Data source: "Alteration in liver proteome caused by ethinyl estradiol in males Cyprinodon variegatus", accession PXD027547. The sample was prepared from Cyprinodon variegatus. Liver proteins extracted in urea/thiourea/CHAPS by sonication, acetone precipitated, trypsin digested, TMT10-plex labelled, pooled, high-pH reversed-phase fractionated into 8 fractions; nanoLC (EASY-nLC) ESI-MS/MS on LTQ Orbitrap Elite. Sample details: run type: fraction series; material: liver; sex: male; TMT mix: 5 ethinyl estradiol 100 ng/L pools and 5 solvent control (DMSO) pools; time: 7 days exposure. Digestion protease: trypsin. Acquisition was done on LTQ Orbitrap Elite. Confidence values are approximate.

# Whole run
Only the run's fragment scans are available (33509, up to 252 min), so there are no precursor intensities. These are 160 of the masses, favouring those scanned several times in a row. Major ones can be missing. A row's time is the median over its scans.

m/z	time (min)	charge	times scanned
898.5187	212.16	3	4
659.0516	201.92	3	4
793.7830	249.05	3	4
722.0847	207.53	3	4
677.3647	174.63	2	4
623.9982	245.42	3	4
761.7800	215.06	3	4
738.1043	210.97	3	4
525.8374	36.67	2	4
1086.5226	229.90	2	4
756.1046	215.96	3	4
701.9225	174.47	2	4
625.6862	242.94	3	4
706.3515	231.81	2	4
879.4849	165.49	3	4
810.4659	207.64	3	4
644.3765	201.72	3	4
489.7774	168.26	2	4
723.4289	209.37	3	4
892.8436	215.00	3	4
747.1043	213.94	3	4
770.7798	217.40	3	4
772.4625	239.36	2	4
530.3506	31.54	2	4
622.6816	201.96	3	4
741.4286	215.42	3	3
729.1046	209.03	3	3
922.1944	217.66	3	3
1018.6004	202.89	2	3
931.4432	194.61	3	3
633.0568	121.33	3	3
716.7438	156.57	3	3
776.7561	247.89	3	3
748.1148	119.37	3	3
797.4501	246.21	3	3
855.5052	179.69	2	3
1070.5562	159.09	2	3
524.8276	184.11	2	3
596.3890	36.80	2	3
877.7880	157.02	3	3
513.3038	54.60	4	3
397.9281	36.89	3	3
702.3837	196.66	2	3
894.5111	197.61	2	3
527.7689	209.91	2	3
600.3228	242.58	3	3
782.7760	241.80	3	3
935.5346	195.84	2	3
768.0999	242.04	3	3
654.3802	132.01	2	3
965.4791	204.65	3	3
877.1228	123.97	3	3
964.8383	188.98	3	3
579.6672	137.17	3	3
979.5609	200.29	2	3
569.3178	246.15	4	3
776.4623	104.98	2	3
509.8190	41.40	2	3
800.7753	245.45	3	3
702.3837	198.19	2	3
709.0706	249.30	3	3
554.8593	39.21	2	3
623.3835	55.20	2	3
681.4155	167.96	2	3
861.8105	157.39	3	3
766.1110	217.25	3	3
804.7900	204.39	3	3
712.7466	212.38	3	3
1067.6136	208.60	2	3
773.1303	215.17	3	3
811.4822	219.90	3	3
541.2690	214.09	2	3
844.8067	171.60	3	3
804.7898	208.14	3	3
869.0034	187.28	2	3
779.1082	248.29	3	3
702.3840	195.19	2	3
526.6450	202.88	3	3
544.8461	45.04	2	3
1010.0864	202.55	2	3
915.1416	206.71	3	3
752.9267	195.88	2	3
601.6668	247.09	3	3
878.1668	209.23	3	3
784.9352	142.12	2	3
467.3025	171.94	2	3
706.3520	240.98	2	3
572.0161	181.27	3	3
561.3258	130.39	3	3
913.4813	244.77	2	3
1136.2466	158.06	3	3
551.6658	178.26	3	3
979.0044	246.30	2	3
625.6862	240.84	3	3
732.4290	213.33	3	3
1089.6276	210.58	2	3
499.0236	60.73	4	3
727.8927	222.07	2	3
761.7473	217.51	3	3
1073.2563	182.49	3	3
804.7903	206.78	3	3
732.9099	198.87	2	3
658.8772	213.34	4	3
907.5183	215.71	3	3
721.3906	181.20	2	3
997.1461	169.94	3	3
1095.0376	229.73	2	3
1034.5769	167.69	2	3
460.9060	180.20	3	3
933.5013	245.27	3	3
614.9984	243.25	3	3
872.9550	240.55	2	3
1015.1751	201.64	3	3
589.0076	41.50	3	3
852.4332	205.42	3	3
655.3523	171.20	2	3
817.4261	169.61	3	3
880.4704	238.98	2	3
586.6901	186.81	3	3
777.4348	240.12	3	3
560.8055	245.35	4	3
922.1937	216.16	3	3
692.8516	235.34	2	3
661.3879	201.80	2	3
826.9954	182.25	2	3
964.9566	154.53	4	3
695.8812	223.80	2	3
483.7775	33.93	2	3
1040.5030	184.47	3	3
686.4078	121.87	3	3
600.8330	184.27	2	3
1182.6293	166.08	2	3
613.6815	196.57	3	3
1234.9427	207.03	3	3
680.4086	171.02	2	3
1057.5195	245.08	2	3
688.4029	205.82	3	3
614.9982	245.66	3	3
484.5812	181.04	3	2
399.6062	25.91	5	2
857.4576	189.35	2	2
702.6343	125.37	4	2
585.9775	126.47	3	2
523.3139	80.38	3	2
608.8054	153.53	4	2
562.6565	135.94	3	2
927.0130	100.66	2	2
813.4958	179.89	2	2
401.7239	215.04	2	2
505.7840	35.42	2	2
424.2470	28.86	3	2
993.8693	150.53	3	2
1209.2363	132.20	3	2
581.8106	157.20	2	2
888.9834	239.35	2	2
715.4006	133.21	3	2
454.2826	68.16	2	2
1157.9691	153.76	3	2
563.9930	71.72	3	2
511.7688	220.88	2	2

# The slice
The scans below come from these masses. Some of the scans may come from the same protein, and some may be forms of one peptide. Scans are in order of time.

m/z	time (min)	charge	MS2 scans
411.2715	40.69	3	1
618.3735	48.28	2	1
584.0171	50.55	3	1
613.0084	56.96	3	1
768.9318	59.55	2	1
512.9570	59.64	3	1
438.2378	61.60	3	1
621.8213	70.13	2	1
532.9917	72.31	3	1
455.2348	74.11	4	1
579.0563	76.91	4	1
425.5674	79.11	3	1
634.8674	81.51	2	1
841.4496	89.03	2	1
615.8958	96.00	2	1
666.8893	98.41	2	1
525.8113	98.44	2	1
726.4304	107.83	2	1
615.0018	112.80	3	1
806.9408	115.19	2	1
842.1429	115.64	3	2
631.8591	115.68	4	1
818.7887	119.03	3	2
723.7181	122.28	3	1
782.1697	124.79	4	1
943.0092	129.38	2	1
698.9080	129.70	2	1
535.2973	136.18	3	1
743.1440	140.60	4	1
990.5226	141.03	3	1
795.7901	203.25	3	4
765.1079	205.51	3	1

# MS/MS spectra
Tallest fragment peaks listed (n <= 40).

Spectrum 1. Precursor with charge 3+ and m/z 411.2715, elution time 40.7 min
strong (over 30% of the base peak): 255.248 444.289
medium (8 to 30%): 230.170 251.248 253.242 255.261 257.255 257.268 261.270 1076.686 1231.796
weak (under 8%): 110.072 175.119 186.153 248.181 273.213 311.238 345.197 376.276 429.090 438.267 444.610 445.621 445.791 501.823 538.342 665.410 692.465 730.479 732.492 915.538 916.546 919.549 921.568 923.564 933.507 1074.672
Top hit: not identified

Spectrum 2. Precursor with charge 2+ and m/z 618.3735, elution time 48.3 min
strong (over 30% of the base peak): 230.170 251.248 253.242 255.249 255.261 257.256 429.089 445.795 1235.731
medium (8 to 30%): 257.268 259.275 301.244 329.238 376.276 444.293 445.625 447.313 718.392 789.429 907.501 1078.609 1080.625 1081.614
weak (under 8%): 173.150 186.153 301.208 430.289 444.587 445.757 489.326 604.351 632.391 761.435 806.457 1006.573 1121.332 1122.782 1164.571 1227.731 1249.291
Top hit: (+229.16)-VTSSNAAK(+229.16) 85%; else something else 15%
From: Dihydropyrimidinase (A0A3Q2CQB2)
What each peak is: 376.276: y(1)+, 447.313: y(2)+, 632.391: y(4)+, 806.457: y(6)+, 907.501: y(7)+, 329.238: b(1)+, 430.289: b(2)+, 604.351: b(4)+, 718.392: b(5)+, 789.429: b(6)+, 301.244: a(1)+, 489.326: a(3)+, 761.435: a(6)+, 1235.731: precursor+, 230.170: cleaved tag

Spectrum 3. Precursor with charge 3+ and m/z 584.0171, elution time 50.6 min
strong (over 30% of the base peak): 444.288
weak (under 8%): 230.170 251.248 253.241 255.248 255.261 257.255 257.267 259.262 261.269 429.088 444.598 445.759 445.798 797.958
Top hit: (+229.16)-TSDK(+229.16)NPTATK(+229.16) 60%; else something else 40%
From: WD repeat-containing protein 3 (A0A3Q2D293), if the peptide is right
What each peak is: 230.170: cleaved tag

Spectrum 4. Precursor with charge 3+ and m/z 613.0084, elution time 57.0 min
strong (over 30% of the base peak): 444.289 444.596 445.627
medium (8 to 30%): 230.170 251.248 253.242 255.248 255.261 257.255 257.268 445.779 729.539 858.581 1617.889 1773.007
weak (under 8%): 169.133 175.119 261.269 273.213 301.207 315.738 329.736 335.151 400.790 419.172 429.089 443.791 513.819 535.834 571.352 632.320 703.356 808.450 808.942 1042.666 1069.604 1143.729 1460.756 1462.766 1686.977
Top hit: (+229.16)-AK(+229.16)VEM(+15.99)TAPVTC(+57.02)R 90%
From: Heme binding protein 2 (A0A3Q2G4X8)
What each peak is: 175.119: y(1)+, 335.151: y(2)+, 632.320: y(5)+, 703.356: y(6)+, 301.207: b(1)+, 329.736: b(2)++, 443.791: b(4)++, 419.172: y(3)-NH3+, 273.213: a(1)+, 729.539: a(3)+, 230.170: cleaved tag

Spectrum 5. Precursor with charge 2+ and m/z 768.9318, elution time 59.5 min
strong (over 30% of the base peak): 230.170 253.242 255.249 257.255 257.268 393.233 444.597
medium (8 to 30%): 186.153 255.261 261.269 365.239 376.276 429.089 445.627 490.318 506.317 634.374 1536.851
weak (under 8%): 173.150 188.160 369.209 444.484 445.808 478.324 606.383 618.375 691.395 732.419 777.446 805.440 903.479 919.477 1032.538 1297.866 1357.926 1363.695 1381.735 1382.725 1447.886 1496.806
Top hit: (+229.16)-YIQGNNQNK(+229.16) 99%
From: Heme binding protein 2 (A0A3Q2G4X8)
What each peak is: 376.276: y(1)+, 490.318: y(2)+, 618.375: y(3)+, 732.419: y(4)+, 903.479: y(6)+, 393.233: b(1)+, 506.317: b(2)+, 634.374: b(3)+, 691.395: b(4)+, 805.440: b(5)+, 919.477: b(6)+, 365.239: a(1)+, 478.324: a(2)+, 606.383: a(3)+, 777.446: a(5)+, 1536.851: precursor+, 230.170: cleaved tag

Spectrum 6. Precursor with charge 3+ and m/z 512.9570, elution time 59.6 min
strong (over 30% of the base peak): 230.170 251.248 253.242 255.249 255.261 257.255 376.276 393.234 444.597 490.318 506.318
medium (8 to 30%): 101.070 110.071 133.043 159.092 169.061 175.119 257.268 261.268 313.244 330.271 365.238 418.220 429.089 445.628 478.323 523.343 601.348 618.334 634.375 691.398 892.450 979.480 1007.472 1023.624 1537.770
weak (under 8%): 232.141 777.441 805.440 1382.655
Same neutral mass as scan 5, in a different charge state and at about the same time. Recurring here: scan 5's b(1)+, b(2)+, b(3)+, b(4)+, b(5)+, y(1)+ and y(2)+.
Top hit: (+229.16)-YIQGNNQNK(+229.16) 99%
From: Heme binding protein 2 (A0A3Q2G4X8)
What each peak is: 376.276: y(1)+, 490.318: y(2)+, 393.234: b(1)+, 506.318: b(2)+, 634.375: b(3)+, 691.398: b(4)+, 805.440: b(5)+, 601.348: y(3)-NH3+, 365.238: a(1)+, 478.323: a(2)+, 777.441: a(5)+, 101.070: Imm-Q, 230.170: cleaved tag

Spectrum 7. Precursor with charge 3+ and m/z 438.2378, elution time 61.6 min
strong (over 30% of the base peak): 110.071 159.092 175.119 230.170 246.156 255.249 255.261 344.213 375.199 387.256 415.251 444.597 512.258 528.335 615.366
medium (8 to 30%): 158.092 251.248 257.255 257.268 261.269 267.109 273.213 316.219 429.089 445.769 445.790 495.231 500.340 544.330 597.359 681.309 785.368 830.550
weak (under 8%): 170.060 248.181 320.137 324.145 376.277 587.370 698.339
Top hit: (+229.16)-NALSWHEAR 99%
From: C-type lectin domain family 10 member A-like (A0A3Q2CYV5)
What each peak is: 175.119: y(1)+, 246.156: y(2)+, 375.199: y(3)+, 512.258: y(4)+, 698.339: y(5)+, 785.368: y(6)+, 344.213: b(1)+, 415.251: b(2)+, 528.335: b(3)+, 615.366: b(4)+, 158.092: y(1)-NH3+, 495.231: y(4)-NH3+, 681.309: y(5)-NH3+, 597.359: b(4)-H2O+, 316.219: a(1)+, 387.256: a(2)+, 500.340: a(3)+, 587.370: a(4)+, 267.109: HE internal, 324.145: WH internal, 110.071: Imm-H, 159.092: Imm-W, 230.170: cleaved tag

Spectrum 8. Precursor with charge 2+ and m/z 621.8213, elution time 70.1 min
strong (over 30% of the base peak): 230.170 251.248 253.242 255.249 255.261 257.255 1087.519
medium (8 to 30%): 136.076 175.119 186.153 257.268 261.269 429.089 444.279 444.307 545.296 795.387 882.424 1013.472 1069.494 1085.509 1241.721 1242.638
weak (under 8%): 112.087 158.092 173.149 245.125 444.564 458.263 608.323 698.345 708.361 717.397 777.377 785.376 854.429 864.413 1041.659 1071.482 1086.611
Top hit: (+229.16)-PMSYSSVSR 90%
From: C-type lectin domain family 10 member A-like (A0A3Q2CYV5)
What each peak is: 175.119: y(1)+, 698.345: y(6)+, 785.376: y(7)+, 458.263: b(2)+, 545.296: b(3)+, 708.361: b(4)+, 795.387: b(5)+, 882.424: b(6)+, 158.092: y(1)-NH3+, 245.125: y(2)-NH3+, 777.377: b(5)-H2O+, 864.413: b(6)-H2O+, 854.429: a(6)+, 1242.638: precursor+, 112.087: Imm-R-NH3, 136.076: Imm-Y, 230.170: cleaved tag

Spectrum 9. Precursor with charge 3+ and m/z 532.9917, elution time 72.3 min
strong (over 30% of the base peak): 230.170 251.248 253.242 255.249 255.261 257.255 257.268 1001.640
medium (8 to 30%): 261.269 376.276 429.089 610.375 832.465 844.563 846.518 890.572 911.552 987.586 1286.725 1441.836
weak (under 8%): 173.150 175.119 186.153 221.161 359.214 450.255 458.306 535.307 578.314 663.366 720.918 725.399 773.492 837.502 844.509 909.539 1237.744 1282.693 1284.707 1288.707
Top hit: (+229.16)-EK(+229.16)GVN(+0.98)SFK(+229.16) 75%; else something else 25%
From: Dihydropyrimidinase (A0A3Q2CQB2), if the peptide is right
What each peak is: 376.276: y(1)+, 610.375: y(3)+, 725.399: y(4)+, 359.214: b(1)+, 773.492: b(3)+, 987.586: b(5)+, 230.170: cleaved tag

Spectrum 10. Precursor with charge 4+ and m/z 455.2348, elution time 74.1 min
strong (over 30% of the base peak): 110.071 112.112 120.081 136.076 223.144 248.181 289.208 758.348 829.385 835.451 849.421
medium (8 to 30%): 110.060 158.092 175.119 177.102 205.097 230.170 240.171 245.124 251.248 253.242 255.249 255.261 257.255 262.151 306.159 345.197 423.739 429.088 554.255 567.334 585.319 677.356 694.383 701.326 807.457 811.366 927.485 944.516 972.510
Top hit: unknown

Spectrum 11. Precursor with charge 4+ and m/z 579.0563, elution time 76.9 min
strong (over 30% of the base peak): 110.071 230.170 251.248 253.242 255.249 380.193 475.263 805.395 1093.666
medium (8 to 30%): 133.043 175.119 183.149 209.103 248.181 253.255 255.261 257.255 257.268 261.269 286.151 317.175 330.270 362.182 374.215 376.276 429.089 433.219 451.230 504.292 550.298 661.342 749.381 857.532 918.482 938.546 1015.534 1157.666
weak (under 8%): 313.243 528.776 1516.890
Top hit: EIHAVGC(+57.02)SSK(+229.16)PLGSWTAQR 99%
From: Acyl-coenzyme A oxidase (A0A3Q2GIA7)
What each peak is: 175.119: y(1)+, 374.215: y(3)+, 475.263: y(4)+, 661.342: y(5)+, 805.395: y(7)+, 918.482: y(8)+, 1015.534: y(9)+, 380.193: b(3)+, 451.230: b(4)+, 550.298: b(5)+, 286.151: y(2)-NH3+, 362.182: b(3)-H2O+, 433.219: b(4)-H2O+, 110.071: Imm-H, 133.043: Imm-C(cam), 230.170: cleaved tag

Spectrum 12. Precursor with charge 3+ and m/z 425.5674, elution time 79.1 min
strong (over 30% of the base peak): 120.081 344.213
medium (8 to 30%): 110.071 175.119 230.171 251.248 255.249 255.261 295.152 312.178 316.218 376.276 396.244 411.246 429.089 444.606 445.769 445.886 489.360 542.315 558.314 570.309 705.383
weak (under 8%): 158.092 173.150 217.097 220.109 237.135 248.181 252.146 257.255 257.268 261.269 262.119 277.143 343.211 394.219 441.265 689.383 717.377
Top hit: (+229.16)-NPEFFVHR 99%
From: 3'-phosphoadenosine 5'-phosphosulfate synthase 1 (A0A3Q2FDV2)
What each peak is: 175.119: y(1)+, 312.178: y(2)+, 411.246: y(3)+, 558.314: y(4)+, 705.383: y(5)+, 344.213: b(1)+, 441.265: b(2)+, 570.309: b(3)+, 717.377: b(4)+, 158.092: y(1)-NH3+, 295.152: y(2)-NH3+, 394.219: y(3)-NH3+, 316.218: a(1)+, 542.315: a(3)+, 689.383: a(4)+, 237.135: VH internal, 110.071: Imm-H, 120.081: Imm-F, 230.171: cleaved tag

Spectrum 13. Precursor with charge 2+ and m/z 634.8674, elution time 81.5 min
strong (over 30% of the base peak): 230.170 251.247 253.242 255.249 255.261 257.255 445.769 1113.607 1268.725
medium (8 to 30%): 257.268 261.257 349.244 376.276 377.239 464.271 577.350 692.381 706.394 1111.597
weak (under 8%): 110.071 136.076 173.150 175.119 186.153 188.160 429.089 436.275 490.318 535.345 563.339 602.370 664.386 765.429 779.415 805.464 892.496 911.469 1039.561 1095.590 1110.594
Top hit: (+229.16)-FSVESNK(+229.16) 90%
From: C-type lectin domain family 10 member A-like (A0A3Q2CYV5)
What each peak is: 376.276: y(1)+, 490.318: y(2)+, 577.350: y(3)+, 706.394: y(4)+, 805.464: y(5)+, 892.496: y(6)+, 377.239: b(1)+, 464.271: b(2)+, 563.339: b(3)+, 692.381: b(4)+, 779.415: b(5)+, 349.244: a(1)+, 436.275: a(2)+, 535.345: a(3)+, 664.386: a(4)+, 1268.725: precursor+, 230.170: cleaved tag

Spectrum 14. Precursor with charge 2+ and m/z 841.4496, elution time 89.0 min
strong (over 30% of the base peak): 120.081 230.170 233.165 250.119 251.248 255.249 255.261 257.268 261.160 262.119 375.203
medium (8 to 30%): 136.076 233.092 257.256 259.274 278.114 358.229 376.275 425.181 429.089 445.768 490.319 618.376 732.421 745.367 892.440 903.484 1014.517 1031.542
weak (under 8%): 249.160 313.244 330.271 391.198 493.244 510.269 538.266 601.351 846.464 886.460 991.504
Against scan 6, the neutral mass is about 145.04 Da heavier. Shared peaks include scan 6's y(1)+ and y(2)+. Moved by the same mass: scan 6's b(1)+ to 538.266 (b(4)+ here).
Top hit: LFNYIQGNNQNK(+229.16) 99%
From: Heme binding protein 2 (A0A3Q2G4X8)
What each peak is: 376.275: y(1)+, 490.319: y(2)+, 618.376: y(3)+, 732.421: y(4)+, 846.464: y(5)+, 903.484: y(6)+, 1031.542: y(7)+, 261.160: b(2)+, 375.203: b(3)+, 538.266: b(4)+, 601.351: y(3)-NH3+, 886.460: y(6)-NH3+, 1014.517: y(7)-NH3+, 233.165: a(2)+, 510.269: a(4)+, 391.198: NYI internal, 425.181: FNY internal, 120.081: Imm-F, 136.076: Imm-Y, 230.170: cleaved tag

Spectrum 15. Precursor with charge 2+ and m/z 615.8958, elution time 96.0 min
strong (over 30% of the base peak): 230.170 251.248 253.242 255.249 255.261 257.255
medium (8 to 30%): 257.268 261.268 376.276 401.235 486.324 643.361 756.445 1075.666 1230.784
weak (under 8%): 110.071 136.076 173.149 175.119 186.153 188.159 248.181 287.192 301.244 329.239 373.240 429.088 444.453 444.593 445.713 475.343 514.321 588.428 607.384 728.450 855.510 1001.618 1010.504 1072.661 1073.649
Top hit: (+229.16)-GNLELVK(+229.16) 99%
From: Mitochondrial ribosomal protein S35 (A0A3Q2DZH0)
What each peak is: 376.276: y(1)+, 475.343: y(2)+, 588.428: y(3)+, 287.192: b(1)+, 401.235: b(2)+, 514.321: b(3)+, 643.361: b(4)+, 756.445: b(5)+, 855.510: b(6)+, 373.240: a(2)+, 486.324: a(3)+, 728.450: a(5)+, 607.384: precursor-NH3++, 1230.784: precursor+, 230.170: cleaved tag

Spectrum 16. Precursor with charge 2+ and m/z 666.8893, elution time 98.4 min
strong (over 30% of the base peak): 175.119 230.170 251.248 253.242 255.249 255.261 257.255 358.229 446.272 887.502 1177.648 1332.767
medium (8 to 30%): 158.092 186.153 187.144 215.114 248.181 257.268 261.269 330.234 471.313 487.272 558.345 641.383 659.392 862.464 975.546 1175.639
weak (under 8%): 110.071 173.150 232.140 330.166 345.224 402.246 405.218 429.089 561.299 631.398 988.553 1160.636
Top hit: (+229.16)-QLSTLDTIGR 99%
From: C-type lectin domain family 10 member A-like (A0A3Q2CYV5)
What each peak is: 175.119: y(1)+, 232.140: y(2)+, 345.224: y(3)+, 446.272: y(4)+, 561.299: y(5)+, 862.464: y(8)+, 975.546: y(9)+, 358.229: b(1)+, 471.313: b(2)+, 558.345: b(3)+, 659.392: b(4)+, 887.502: b(6)+, 988.553: b(7)+, 158.092: y(1)-NH3+, 215.114: y(2)-NH3+, 641.383: b(4)-H2O+, 330.234: a(1)+, 631.398: a(4)+, 1332.767: precursor+, 330.166: TLD internal, 230.170: cleaved tag

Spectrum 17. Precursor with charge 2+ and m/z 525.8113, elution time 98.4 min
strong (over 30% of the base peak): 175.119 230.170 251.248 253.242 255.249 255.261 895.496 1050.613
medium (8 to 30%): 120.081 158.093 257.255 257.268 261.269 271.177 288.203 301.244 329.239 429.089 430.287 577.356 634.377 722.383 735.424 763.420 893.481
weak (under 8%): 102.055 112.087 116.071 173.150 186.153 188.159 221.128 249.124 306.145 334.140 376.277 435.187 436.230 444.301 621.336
Top hit: (+229.16)-VTFGELR 99%
From: Acetoacetyl-CoA synthetase (A0A3Q2CVV0)
What each peak is: 175.119: y(1)+, 288.203: y(2)+, 621.336: y(5)+, 722.383: y(6)+, 329.239: b(1)+, 430.287: b(2)+, 577.356: b(3)+, 634.377: b(4)+, 763.420: b(5)+, 158.093: y(1)-NH3+, 271.177: y(2)-NH3+, 301.244: a(1)+, 735.424: a(5)+, 1050.613: precursor+, 306.145: TFG internal, 334.140: FGE internal, 435.187: TFGE internal, 102.055: Imm-E, 112.087: Imm-R-NH3, 120.081: Imm-F, 230.170: cleaved tag

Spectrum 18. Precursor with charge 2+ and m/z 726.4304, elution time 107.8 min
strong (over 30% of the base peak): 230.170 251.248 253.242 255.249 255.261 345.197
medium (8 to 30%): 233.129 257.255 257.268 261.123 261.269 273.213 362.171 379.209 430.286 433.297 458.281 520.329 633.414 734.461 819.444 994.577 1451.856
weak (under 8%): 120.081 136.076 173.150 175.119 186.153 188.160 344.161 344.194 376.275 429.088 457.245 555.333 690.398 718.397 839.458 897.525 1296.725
Top hit: (+229.16)-DIPYTISGK(+229.16) 99%
From: Acetoacetyl-CoA synthetase (A0A3Q2CVV0)
What each peak is: 376.275: y(1)+, 433.297: y(2)+, 520.329: y(3)+, 633.414: y(4)+, 734.461: y(5)+, 897.525: y(6)+, 994.577: y(7)+, 345.197: b(1)+, 458.281: b(2)+, 555.333: b(3)+, 718.397: b(4)+, 819.444: b(5)+, 430.286: a(2)+, 690.398: a(4)+, 1451.856: precursor+, 344.161: PYT-H2O internal, 362.171: PYT internal, 136.076: Imm-Y, 230.170: cleaved tag

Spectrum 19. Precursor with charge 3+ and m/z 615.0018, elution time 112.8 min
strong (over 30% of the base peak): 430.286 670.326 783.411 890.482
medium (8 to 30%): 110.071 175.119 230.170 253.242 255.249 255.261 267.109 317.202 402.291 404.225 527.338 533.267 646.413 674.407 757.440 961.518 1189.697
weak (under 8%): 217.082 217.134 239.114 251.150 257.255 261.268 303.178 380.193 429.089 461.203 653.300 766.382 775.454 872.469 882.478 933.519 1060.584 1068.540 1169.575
Top hit: (+229.16)-SLPFTDAVIHETQR 99%
From: Uncharacterized protein (A0A3Q2DC51)
What each peak is: 175.119: y(1)+, 303.178: y(2)+, 404.225: y(3)+, 533.267: y(4)+, 670.326: y(5)+, 783.411: y(6)+, 882.478: y(7)+, 1068.540: y(9)+, 317.202: b(1)+, 430.286: b(2)+, 527.338: b(3)+, 674.407: b(4)+, 775.454: b(5)+, 890.482: b(6)+, 961.518: b(7)+, 1060.584: b(8)+, 653.300: y(5)-NH3+, 766.382: y(6)-NH3+, 757.440: b(5)-H2O+, 872.469: b(6)-H2O+, 402.291: a(2)+, 646.413: a(4)+, 933.519: a(7)+, 217.082: TD internal, 239.114: HE-CO internal, 251.150: IH internal, 267.109: HE internal, 380.193: IHE internal, 461.203: PFTD internal, 110.071: Imm-H, 230.170: cleaved tag

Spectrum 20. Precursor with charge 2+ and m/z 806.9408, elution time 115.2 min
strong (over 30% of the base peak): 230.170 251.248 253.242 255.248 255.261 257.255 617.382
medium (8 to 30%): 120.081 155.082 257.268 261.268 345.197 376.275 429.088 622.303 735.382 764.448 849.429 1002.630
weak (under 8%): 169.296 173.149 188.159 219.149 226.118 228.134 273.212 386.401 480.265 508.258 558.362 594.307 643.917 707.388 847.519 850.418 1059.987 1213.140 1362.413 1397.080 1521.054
Top hit: (+229.16)-DYNLNFPGSK(+229.16) 99%
From: Fas (TNFRSF6) associated factor 1 (A0A3Q2EK99)
What each peak is: 376.275: y(1)+, 617.382: y(4)+, 764.448: y(5)+, 345.197: b(1)+, 508.258: b(2)+, 622.303: b(3)+, 735.382: b(4)+, 849.429: b(5)+, 480.265: a(2)+, 594.307: a(3)+, 707.388: a(4)+, 120.081: Imm-F, 230.170: cleaved tag

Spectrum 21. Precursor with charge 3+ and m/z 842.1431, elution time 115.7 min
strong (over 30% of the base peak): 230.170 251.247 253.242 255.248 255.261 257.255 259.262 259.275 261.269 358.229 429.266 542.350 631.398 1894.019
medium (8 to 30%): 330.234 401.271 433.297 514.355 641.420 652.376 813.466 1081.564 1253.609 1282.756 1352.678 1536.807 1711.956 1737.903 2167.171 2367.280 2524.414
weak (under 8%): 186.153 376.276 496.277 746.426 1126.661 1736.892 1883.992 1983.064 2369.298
Top hit: (+229.16)-QAIVGDVNTDRPGLLDPTGK(+229.16) 99%
From: Acyl-CoA binding domain containing 7 (A0A3Q2G8T7)
What each peak is: 376.276: y(1)+, 433.297: y(2)+, 631.398: y(4)+, 746.426: y(5)+, 1126.661: y(9)+, 1282.756: y(10)+, 1711.956: y(14)+, 1883.992: y(16)+, 1983.064: y(17)+, 2167.171: y(19)+, 358.229: b(1)+, 429.266: b(2)+, 542.350: b(3)+, 641.420: b(4)+, 813.466: b(6)+, 1894.019: b(16)+, 330.234: a(1)+, 401.271: a(2)+, 514.355: a(3)+, 2524.414: precursor+, 496.277: PGLLD internal, 230.170: cleaved tag

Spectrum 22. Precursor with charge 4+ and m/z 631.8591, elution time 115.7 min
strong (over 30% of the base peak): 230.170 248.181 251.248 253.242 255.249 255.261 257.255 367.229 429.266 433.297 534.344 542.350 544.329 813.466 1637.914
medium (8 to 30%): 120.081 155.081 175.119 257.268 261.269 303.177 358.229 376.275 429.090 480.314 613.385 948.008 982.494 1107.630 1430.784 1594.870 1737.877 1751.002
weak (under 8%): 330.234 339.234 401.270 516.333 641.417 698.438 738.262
The same neutral mass as scan 21, at another charge and at about the same time. Recurring here: that scan's b(1)+, b(2)+, b(3)+, b(4)+, b(6)+, y(1)+ and y(2)+.
Top hit: (+229.16)-QAIVGDVNTDRPGLLDPTGK(+229.16) 90%
From: Acyl-CoA binding domain containing 7 (A0A3Q2G8T7)
What each peak is: 376.275: y(1)+, 433.297: y(2)+, 534.344: y(3)+, 358.229: b(1)+, 429.266: b(2)+, 542.350: b(3)+, 641.417: b(4)+, 698.438: b(5)+, 813.466: b(6)+, 516.333: y(3)-H2O+, 613.385: y(4)-H2O+, 1594.870: y(13)-H2O+, 330.234: a(1)+, 401.270: a(2)+, 230.170: cleaved tag

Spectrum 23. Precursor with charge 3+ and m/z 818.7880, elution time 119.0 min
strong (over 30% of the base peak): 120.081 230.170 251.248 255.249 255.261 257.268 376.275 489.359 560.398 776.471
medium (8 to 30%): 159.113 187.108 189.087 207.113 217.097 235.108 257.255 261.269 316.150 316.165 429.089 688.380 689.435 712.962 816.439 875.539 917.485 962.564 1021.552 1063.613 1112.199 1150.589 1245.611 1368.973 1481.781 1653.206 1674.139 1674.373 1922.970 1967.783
Top hit: FSVESNK(+229.16)EQLTSVSEALK(+229.16) 99%
From: C-type lectin domain family 10 member A-like (A0A3Q2CYV5)
What each peak is: 376.275: y(1)+, 489.359: y(2)+, 560.398: y(3)+, 689.435: y(4)+, 776.471: y(5)+, 875.539: y(6)+, 962.564: y(7)+, 1063.613: y(8)+, 235.108: b(2)+, 1021.552: b(7)+, 1150.589: b(8)+, 217.097: b(2)-H2O+, 316.165: b(3)-H2O+, 207.113: a(2)+, 159.113: SV-CO internal, 187.108: SV internal, 189.087: TS internal, 316.150: SVE internal, 688.380: ESNK(+229.16) internal, 120.081: Imm-F, 230.170: cleaved tag

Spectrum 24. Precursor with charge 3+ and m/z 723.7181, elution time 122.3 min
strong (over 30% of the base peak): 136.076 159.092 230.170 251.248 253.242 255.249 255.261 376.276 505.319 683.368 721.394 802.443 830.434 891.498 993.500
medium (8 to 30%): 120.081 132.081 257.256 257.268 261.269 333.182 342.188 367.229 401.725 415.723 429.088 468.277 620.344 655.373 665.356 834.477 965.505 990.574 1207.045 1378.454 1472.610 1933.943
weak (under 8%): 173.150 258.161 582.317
Top hit: (+229.16)-HTGGTFYWVGLTDEK(+229.16) 99%
From: C-type lectin domain family 10 member A-like (A0A3Q2CYV5)
What each peak is: 376.276: y(1)+, 505.319: y(2)+, 620.344: y(3)+, 721.394: y(4)+, 834.477: y(5)+, 891.498: y(6)+, 990.574: y(7)+, 367.229: b(1)+, 468.277: b(2)+, 582.317: b(4)+, 683.368: b(5)+, 342.188: b(5)++, 830.434: b(6)+, 415.723: b(6)++, 993.500: b(7)+, 665.356: b(5)-H2O+, 333.182: b(5)-H2O++, 655.373: a(5)+, 802.443: a(6)+, 965.505: a(7)+, 120.081: Imm-F, 136.076: Imm-Y, 159.092: Imm-W, 230.170: cleaved tag

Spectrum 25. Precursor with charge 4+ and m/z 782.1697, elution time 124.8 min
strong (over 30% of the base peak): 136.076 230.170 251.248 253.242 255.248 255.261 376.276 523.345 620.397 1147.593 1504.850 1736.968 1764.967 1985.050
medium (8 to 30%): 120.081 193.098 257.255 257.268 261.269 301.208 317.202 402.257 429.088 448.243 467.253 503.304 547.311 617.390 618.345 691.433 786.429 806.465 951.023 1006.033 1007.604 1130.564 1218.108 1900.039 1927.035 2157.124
Top hit: (+229.16)-RDGVEFVDK(+229.16)PYYTAGYDAPFK(+229.16) 99%
From: Heme binding protein 2 (A0A3Q2G4X8)
What each peak is: 376.276: y(1)+, 523.345: y(2)+, 620.397: y(3)+, 691.433: y(4)+, 806.465: y(5)+, 786.429: b(5)+, 467.253: b(6)++, 1147.593: b(8)+, 1504.850: b(9)+, 1764.967: b(11)+, 2157.124: b(15)+, 1218.108: b(17)++, 1130.564: b(8)-NH3+, 1006.033: b(13)-H2O++, 1736.968: a(11)+, 120.081: Imm-F, 136.076: Imm-Y, 230.170: cleaved tag

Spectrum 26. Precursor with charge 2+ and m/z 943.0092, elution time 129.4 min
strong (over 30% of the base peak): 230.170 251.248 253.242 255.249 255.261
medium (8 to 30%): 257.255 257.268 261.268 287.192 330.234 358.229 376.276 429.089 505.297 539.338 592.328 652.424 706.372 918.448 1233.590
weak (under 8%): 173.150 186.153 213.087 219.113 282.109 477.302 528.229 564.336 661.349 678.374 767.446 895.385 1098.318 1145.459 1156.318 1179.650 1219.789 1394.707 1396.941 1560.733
Top hit: (+229.16)-GAFSNPDSLDLYK(+229.16) 99%
From: Acetoacetyl-CoA synthetase (A0A3Q2CVV0)
What each peak is: 376.276: y(1)+, 539.338: y(2)+, 652.424: y(3)+, 767.446: y(4)+, 1179.650: y(8)+, 287.192: b(1)+, 358.229: b(2)+, 505.297: b(3)+, 592.328: b(4)+, 706.372: b(5)+, 918.448: b(7)+, 1233.590: b(10)+, 330.234: a(2)+, 477.302: a(3)+, 564.336: a(4)+, 678.374: a(5)+, 528.229: PDSLD internal, 230.170: cleaved tag

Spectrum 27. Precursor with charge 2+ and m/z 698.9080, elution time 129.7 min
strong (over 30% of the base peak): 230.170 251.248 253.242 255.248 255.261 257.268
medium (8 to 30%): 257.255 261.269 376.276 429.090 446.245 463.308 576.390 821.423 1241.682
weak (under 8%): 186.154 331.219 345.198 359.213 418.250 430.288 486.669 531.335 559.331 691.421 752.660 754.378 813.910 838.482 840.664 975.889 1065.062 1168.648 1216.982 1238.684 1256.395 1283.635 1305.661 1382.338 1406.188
Top hit: (+229.16)-ESIFDLSK(+229.16) 99%
From: U6 snRNA-associated Sm-like protein LSm7 (A0A3Q2G4V2)
What each peak is: 376.276: y(1)+, 463.308: y(2)+, 576.390: y(3)+, 691.421: y(4)+, 838.482: y(5)+, 359.213: b(1)+, 446.245: b(2)+, 559.331: b(3)+, 821.423: b(5)+, 331.219: a(1)+, 418.250: a(2)+, 531.335: a(3)+, 230.170: cleaved tag

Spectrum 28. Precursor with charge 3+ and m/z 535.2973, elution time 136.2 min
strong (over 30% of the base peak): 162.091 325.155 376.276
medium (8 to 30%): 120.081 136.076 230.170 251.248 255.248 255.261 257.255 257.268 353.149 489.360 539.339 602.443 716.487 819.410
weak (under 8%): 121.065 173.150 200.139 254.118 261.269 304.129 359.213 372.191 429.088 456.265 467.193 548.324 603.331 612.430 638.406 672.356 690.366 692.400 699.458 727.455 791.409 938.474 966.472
Top hit: (+229.16)-EPFSEFVYK(+229.16) 99%
From: Dihydropyrimidinase (A0A3Q2CQB2)
What each peak is: 376.276: y(1)+, 539.339: y(2)+, 638.406: y(3)+, 359.213: b(1)+, 456.265: b(2)+, 603.331: b(3)+, 690.366: b(4)+, 819.410: b(5)+, 966.472: b(6)+, 672.356: b(4)-H2O+, 791.409: a(5)+, 120.081: Imm-F, 136.076: Imm-Y, 230.170: cleaved tag

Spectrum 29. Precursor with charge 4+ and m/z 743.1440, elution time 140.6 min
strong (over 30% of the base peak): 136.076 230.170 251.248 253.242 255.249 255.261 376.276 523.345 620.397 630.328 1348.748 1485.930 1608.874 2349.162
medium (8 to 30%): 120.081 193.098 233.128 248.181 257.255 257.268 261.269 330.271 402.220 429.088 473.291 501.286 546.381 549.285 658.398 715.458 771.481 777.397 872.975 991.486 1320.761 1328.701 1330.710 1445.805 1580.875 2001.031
Compared with scan 25, this peptide measures about 156.10 Da lighter. Shared peaks include that scan's y(1)+, y(2)+ and y(3)+. Shifted by that mass: that scan's b(5)+ to 630.328 (b(4)+ here), b(8)+ to 991.486 (b(7)+ here), b(9)+ to 1348.748 (b(8)+ here), b(11)+ to 1608.874 (b(10)+ here), b(15)+ to 2001.031 (b(14)+ here).
Top hit: (+229.16)-DGVEFVDK(+229.16)PYYTAGYDAPFK(+229.16) 99%
From: Heme binding protein 2 (A0A3Q2G4X8)
What each peak is: 376.276: y(1)+, 523.345: y(2)+, 620.397: y(3)+, 402.220: b(2)+, 501.286: b(3)+, 630.328: b(4)+, 777.397: b(5)+, 991.486: b(7)+, 1348.748: b(8)+, 1445.805: b(9)+, 1608.874: b(10)+, 2001.031: b(14)+, 473.291: a(3)+, 1320.761: a(8)+, 1580.875: a(10)+, 120.081: Imm-F, 136.076: Imm-Y, 230.170: cleaved tag

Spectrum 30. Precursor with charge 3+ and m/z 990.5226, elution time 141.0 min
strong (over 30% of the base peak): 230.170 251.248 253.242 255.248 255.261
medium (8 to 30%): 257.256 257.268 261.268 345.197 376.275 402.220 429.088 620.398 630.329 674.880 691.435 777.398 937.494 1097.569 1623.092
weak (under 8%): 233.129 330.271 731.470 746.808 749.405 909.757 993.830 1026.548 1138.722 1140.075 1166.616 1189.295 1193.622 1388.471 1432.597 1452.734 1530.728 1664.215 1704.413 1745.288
Same neutral mass as scan 29, at another charge and at about the same time. Recurring here: scan 29's b(2)+, b(4)+, b(5)+, y(1)+ and y(3)+.
Top hit: (+229.16)-DGVEFVDK(+229.16)PYYTAGYDAPFK(+229.16) 99%
From: Heme binding protein 2 (A0A3Q2G4X8)
What each peak is: 376.275: y(1)+, 620.398: y(3)+, 691.435: y(4)+, 1026.548: y(7)+, 1097.569: y(8)+, 345.197: b(1)+, 402.220: b(2)+, 630.329: b(4)+, 777.398: b(5)+, 674.880: b(8)++, 1140.075: b(16)++, 749.405: a(5)+, 230.170: cleaved tag

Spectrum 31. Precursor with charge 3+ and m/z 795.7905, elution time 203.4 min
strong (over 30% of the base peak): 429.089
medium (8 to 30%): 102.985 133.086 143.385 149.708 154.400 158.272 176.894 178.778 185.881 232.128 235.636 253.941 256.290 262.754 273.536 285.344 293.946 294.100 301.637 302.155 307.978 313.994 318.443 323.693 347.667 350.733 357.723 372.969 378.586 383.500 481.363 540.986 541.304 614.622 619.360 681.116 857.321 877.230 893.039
Top hit: not identified

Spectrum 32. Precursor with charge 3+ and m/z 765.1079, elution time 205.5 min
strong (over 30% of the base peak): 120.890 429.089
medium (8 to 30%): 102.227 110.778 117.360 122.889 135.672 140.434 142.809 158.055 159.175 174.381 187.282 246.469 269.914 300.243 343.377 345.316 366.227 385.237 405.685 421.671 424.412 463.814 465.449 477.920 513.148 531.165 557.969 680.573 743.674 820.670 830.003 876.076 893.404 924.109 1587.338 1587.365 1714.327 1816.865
Top hit: unassigned

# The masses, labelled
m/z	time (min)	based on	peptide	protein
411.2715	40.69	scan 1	unassigned	-
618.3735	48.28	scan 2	(+229.16)-VTSSNAAK(+229.16)	Dihydropyrimidinase (A0A3Q2CQB2)
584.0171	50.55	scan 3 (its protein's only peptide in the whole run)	(+229.16)-TSDK(+229.16)NPTATK(+229.16) (uncertain)	WD repeat-containing protein 3 (A0A3Q2D293), if the peptide is right (rests on one peptide)
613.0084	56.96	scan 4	(+229.16)-AK(+229.16)VEM(+15.99)TAPVTC(+57.02)R	Heme binding protein 2 (A0A3Q2G4X8)
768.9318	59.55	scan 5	(+229.16)-YIQGNNQNK(+229.16)	Heme binding protein 2 (A0A3Q2G4X8)
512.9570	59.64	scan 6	(+229.16)-YIQGNNQNK(+229.16)	Heme binding protein 2 (A0A3Q2G4X8)
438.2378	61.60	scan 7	(+229.16)-NALSWHEAR	C-type lectin domain family 10 member A-like (A0A3Q2CYV5)
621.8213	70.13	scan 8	(+229.16)-PMSYSSVSR	C-type lectin domain family 10 member A-like (A0A3Q2CYV5)
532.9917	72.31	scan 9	(+229.16)-EK(+229.16)GVN(+0.98)SFK(+229.16) (uncertain)	Dihydropyrimidinase (A0A3Q2CQB2), if the peptide is right
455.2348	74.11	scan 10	unassigned	-
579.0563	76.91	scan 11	EIHAVGC(+57.02)SSK(+229.16)PLGSWTAQR	Acyl-coenzyme A oxidase (A0A3Q2GIA7)
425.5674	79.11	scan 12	(+229.16)-NPEFFVHR	3'-phosphoadenosine 5'-phosphosulfate synthase 1 (A0A3Q2FDV2)
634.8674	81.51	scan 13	(+229.16)-FSVESNK(+229.16)	C-type lectin domain family 10 member A-like (A0A3Q2CYV5)
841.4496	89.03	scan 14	LFNYIQGNNQNK(+229.16)	Heme binding protein 2 (A0A3Q2G4X8)
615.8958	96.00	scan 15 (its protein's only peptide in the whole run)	(+229.16)-GNLELVK(+229.16)	Mitochondrial ribosomal protein S35 (A0A3Q2DZH0) (rests on one peptide)
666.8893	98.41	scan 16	(+229.16)-QLSTLDTIGR	C-type lectin domain family 10 member A-like (A0A3Q2CYV5)
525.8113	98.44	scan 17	(+229.16)-VTFGELR	Acetoacetyl-CoA synthetase (A0A3Q2CVV0)
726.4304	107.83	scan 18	(+229.16)-DIPYTISGK(+229.16)	Acetoacetyl-CoA synthetase (A0A3Q2CVV0)
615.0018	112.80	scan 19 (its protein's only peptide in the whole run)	(+229.16)-SLPFTDAVIHETQR	Uncharacterized protein (A0A3Q2DC51) (rests on one peptide)
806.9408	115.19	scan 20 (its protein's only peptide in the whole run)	(+229.16)-DYNLNFPGSK(+229.16)	Fas (TNFRSF6) associated factor 1 (A0A3Q2EK99) (rests on one peptide)
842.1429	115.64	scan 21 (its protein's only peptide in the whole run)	(+229.16)-QAIVGDVNTDRPGLLDPTGK(+229.16)	Acyl-CoA binding domain containing 7 (A0A3Q2G8T7) (rests on one peptide)
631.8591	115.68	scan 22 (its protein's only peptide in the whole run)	(+229.16)-QAIVGDVNTDRPGLLDPTGK(+229.16)	Acyl-CoA binding domain containing 7 (A0A3Q2G8T7) (rests on one peptide)
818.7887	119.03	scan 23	FSVESNK(+229.16)EQLTSVSEALK(+229.16)	C-type lectin domain family 10 member A-like (A0A3Q2CYV5)
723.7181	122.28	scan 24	(+229.16)-HTGGTFYWVGLTDEK(+229.16)	C-type lectin domain family 10 member A-like (A0A3Q2CYV5)
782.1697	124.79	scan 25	(+229.16)-RDGVEFVDK(+229.16)PYYTAGYDAPFK(+229.16)	Heme binding protein 2 (A0A3Q2G4X8)
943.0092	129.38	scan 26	(+229.16)-GAFSNPDSLDLYK(+229.16)	Acetoacetyl-CoA synthetase (A0A3Q2CVV0)
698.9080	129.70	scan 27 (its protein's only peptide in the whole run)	(+229.16)-ESIFDLSK(+229.16)	U6 snRNA-associated Sm-like protein LSm7 (A0A3Q2G4V2) (rests on one peptide)
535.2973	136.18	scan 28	(+229.16)-EPFSEFVYK(+229.16)	Dihydropyrimidinase (A0A3Q2CQB2)
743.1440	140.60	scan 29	(+229.16)-DGVEFVDK(+229.16)PYYTAGYDAPFK(+229.16)	Heme binding protein 2 (A0A3Q2G4X8)
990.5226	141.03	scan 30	(+229.16)-DGVEFVDK(+229.16)PYYTAGYDAPFK(+229.16)	Heme binding protein 2 (A0A3Q2G4X8)
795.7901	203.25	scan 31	unassigned	-
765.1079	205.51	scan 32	unassigned	-

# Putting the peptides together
- Scans 2 and 28: 2 peptides of Dihydropyrimidinase (A0A3Q2CQB2). These scans cover residues 373-380 and 462-470 of its 496 residues. Scan 9 may belong here too.
- Scans 4, 5, 6, 14, 25, 29 and 30: 5 peptides of Heme binding protein 2 (A0A3Q2G4X8). These scans cover residues 60-83 and 155-175 of its 191 residues.
- Scans 7, 8, 13, 16, 23 and 24: 6 peptides of C-type lectin domain family 10 member A-like (A0A3Q2CYV5). These scans cover residues 23-31, 94-121, 161-169 and 194-208 of its 279 residues.
- Scans 17, 18 and 26: 3 peptides of Acetoacetyl-CoA synthetase (A0A3Q2CVV0). These scans cover residues 132-138, 630-638 and 657-669 of its 677 residues.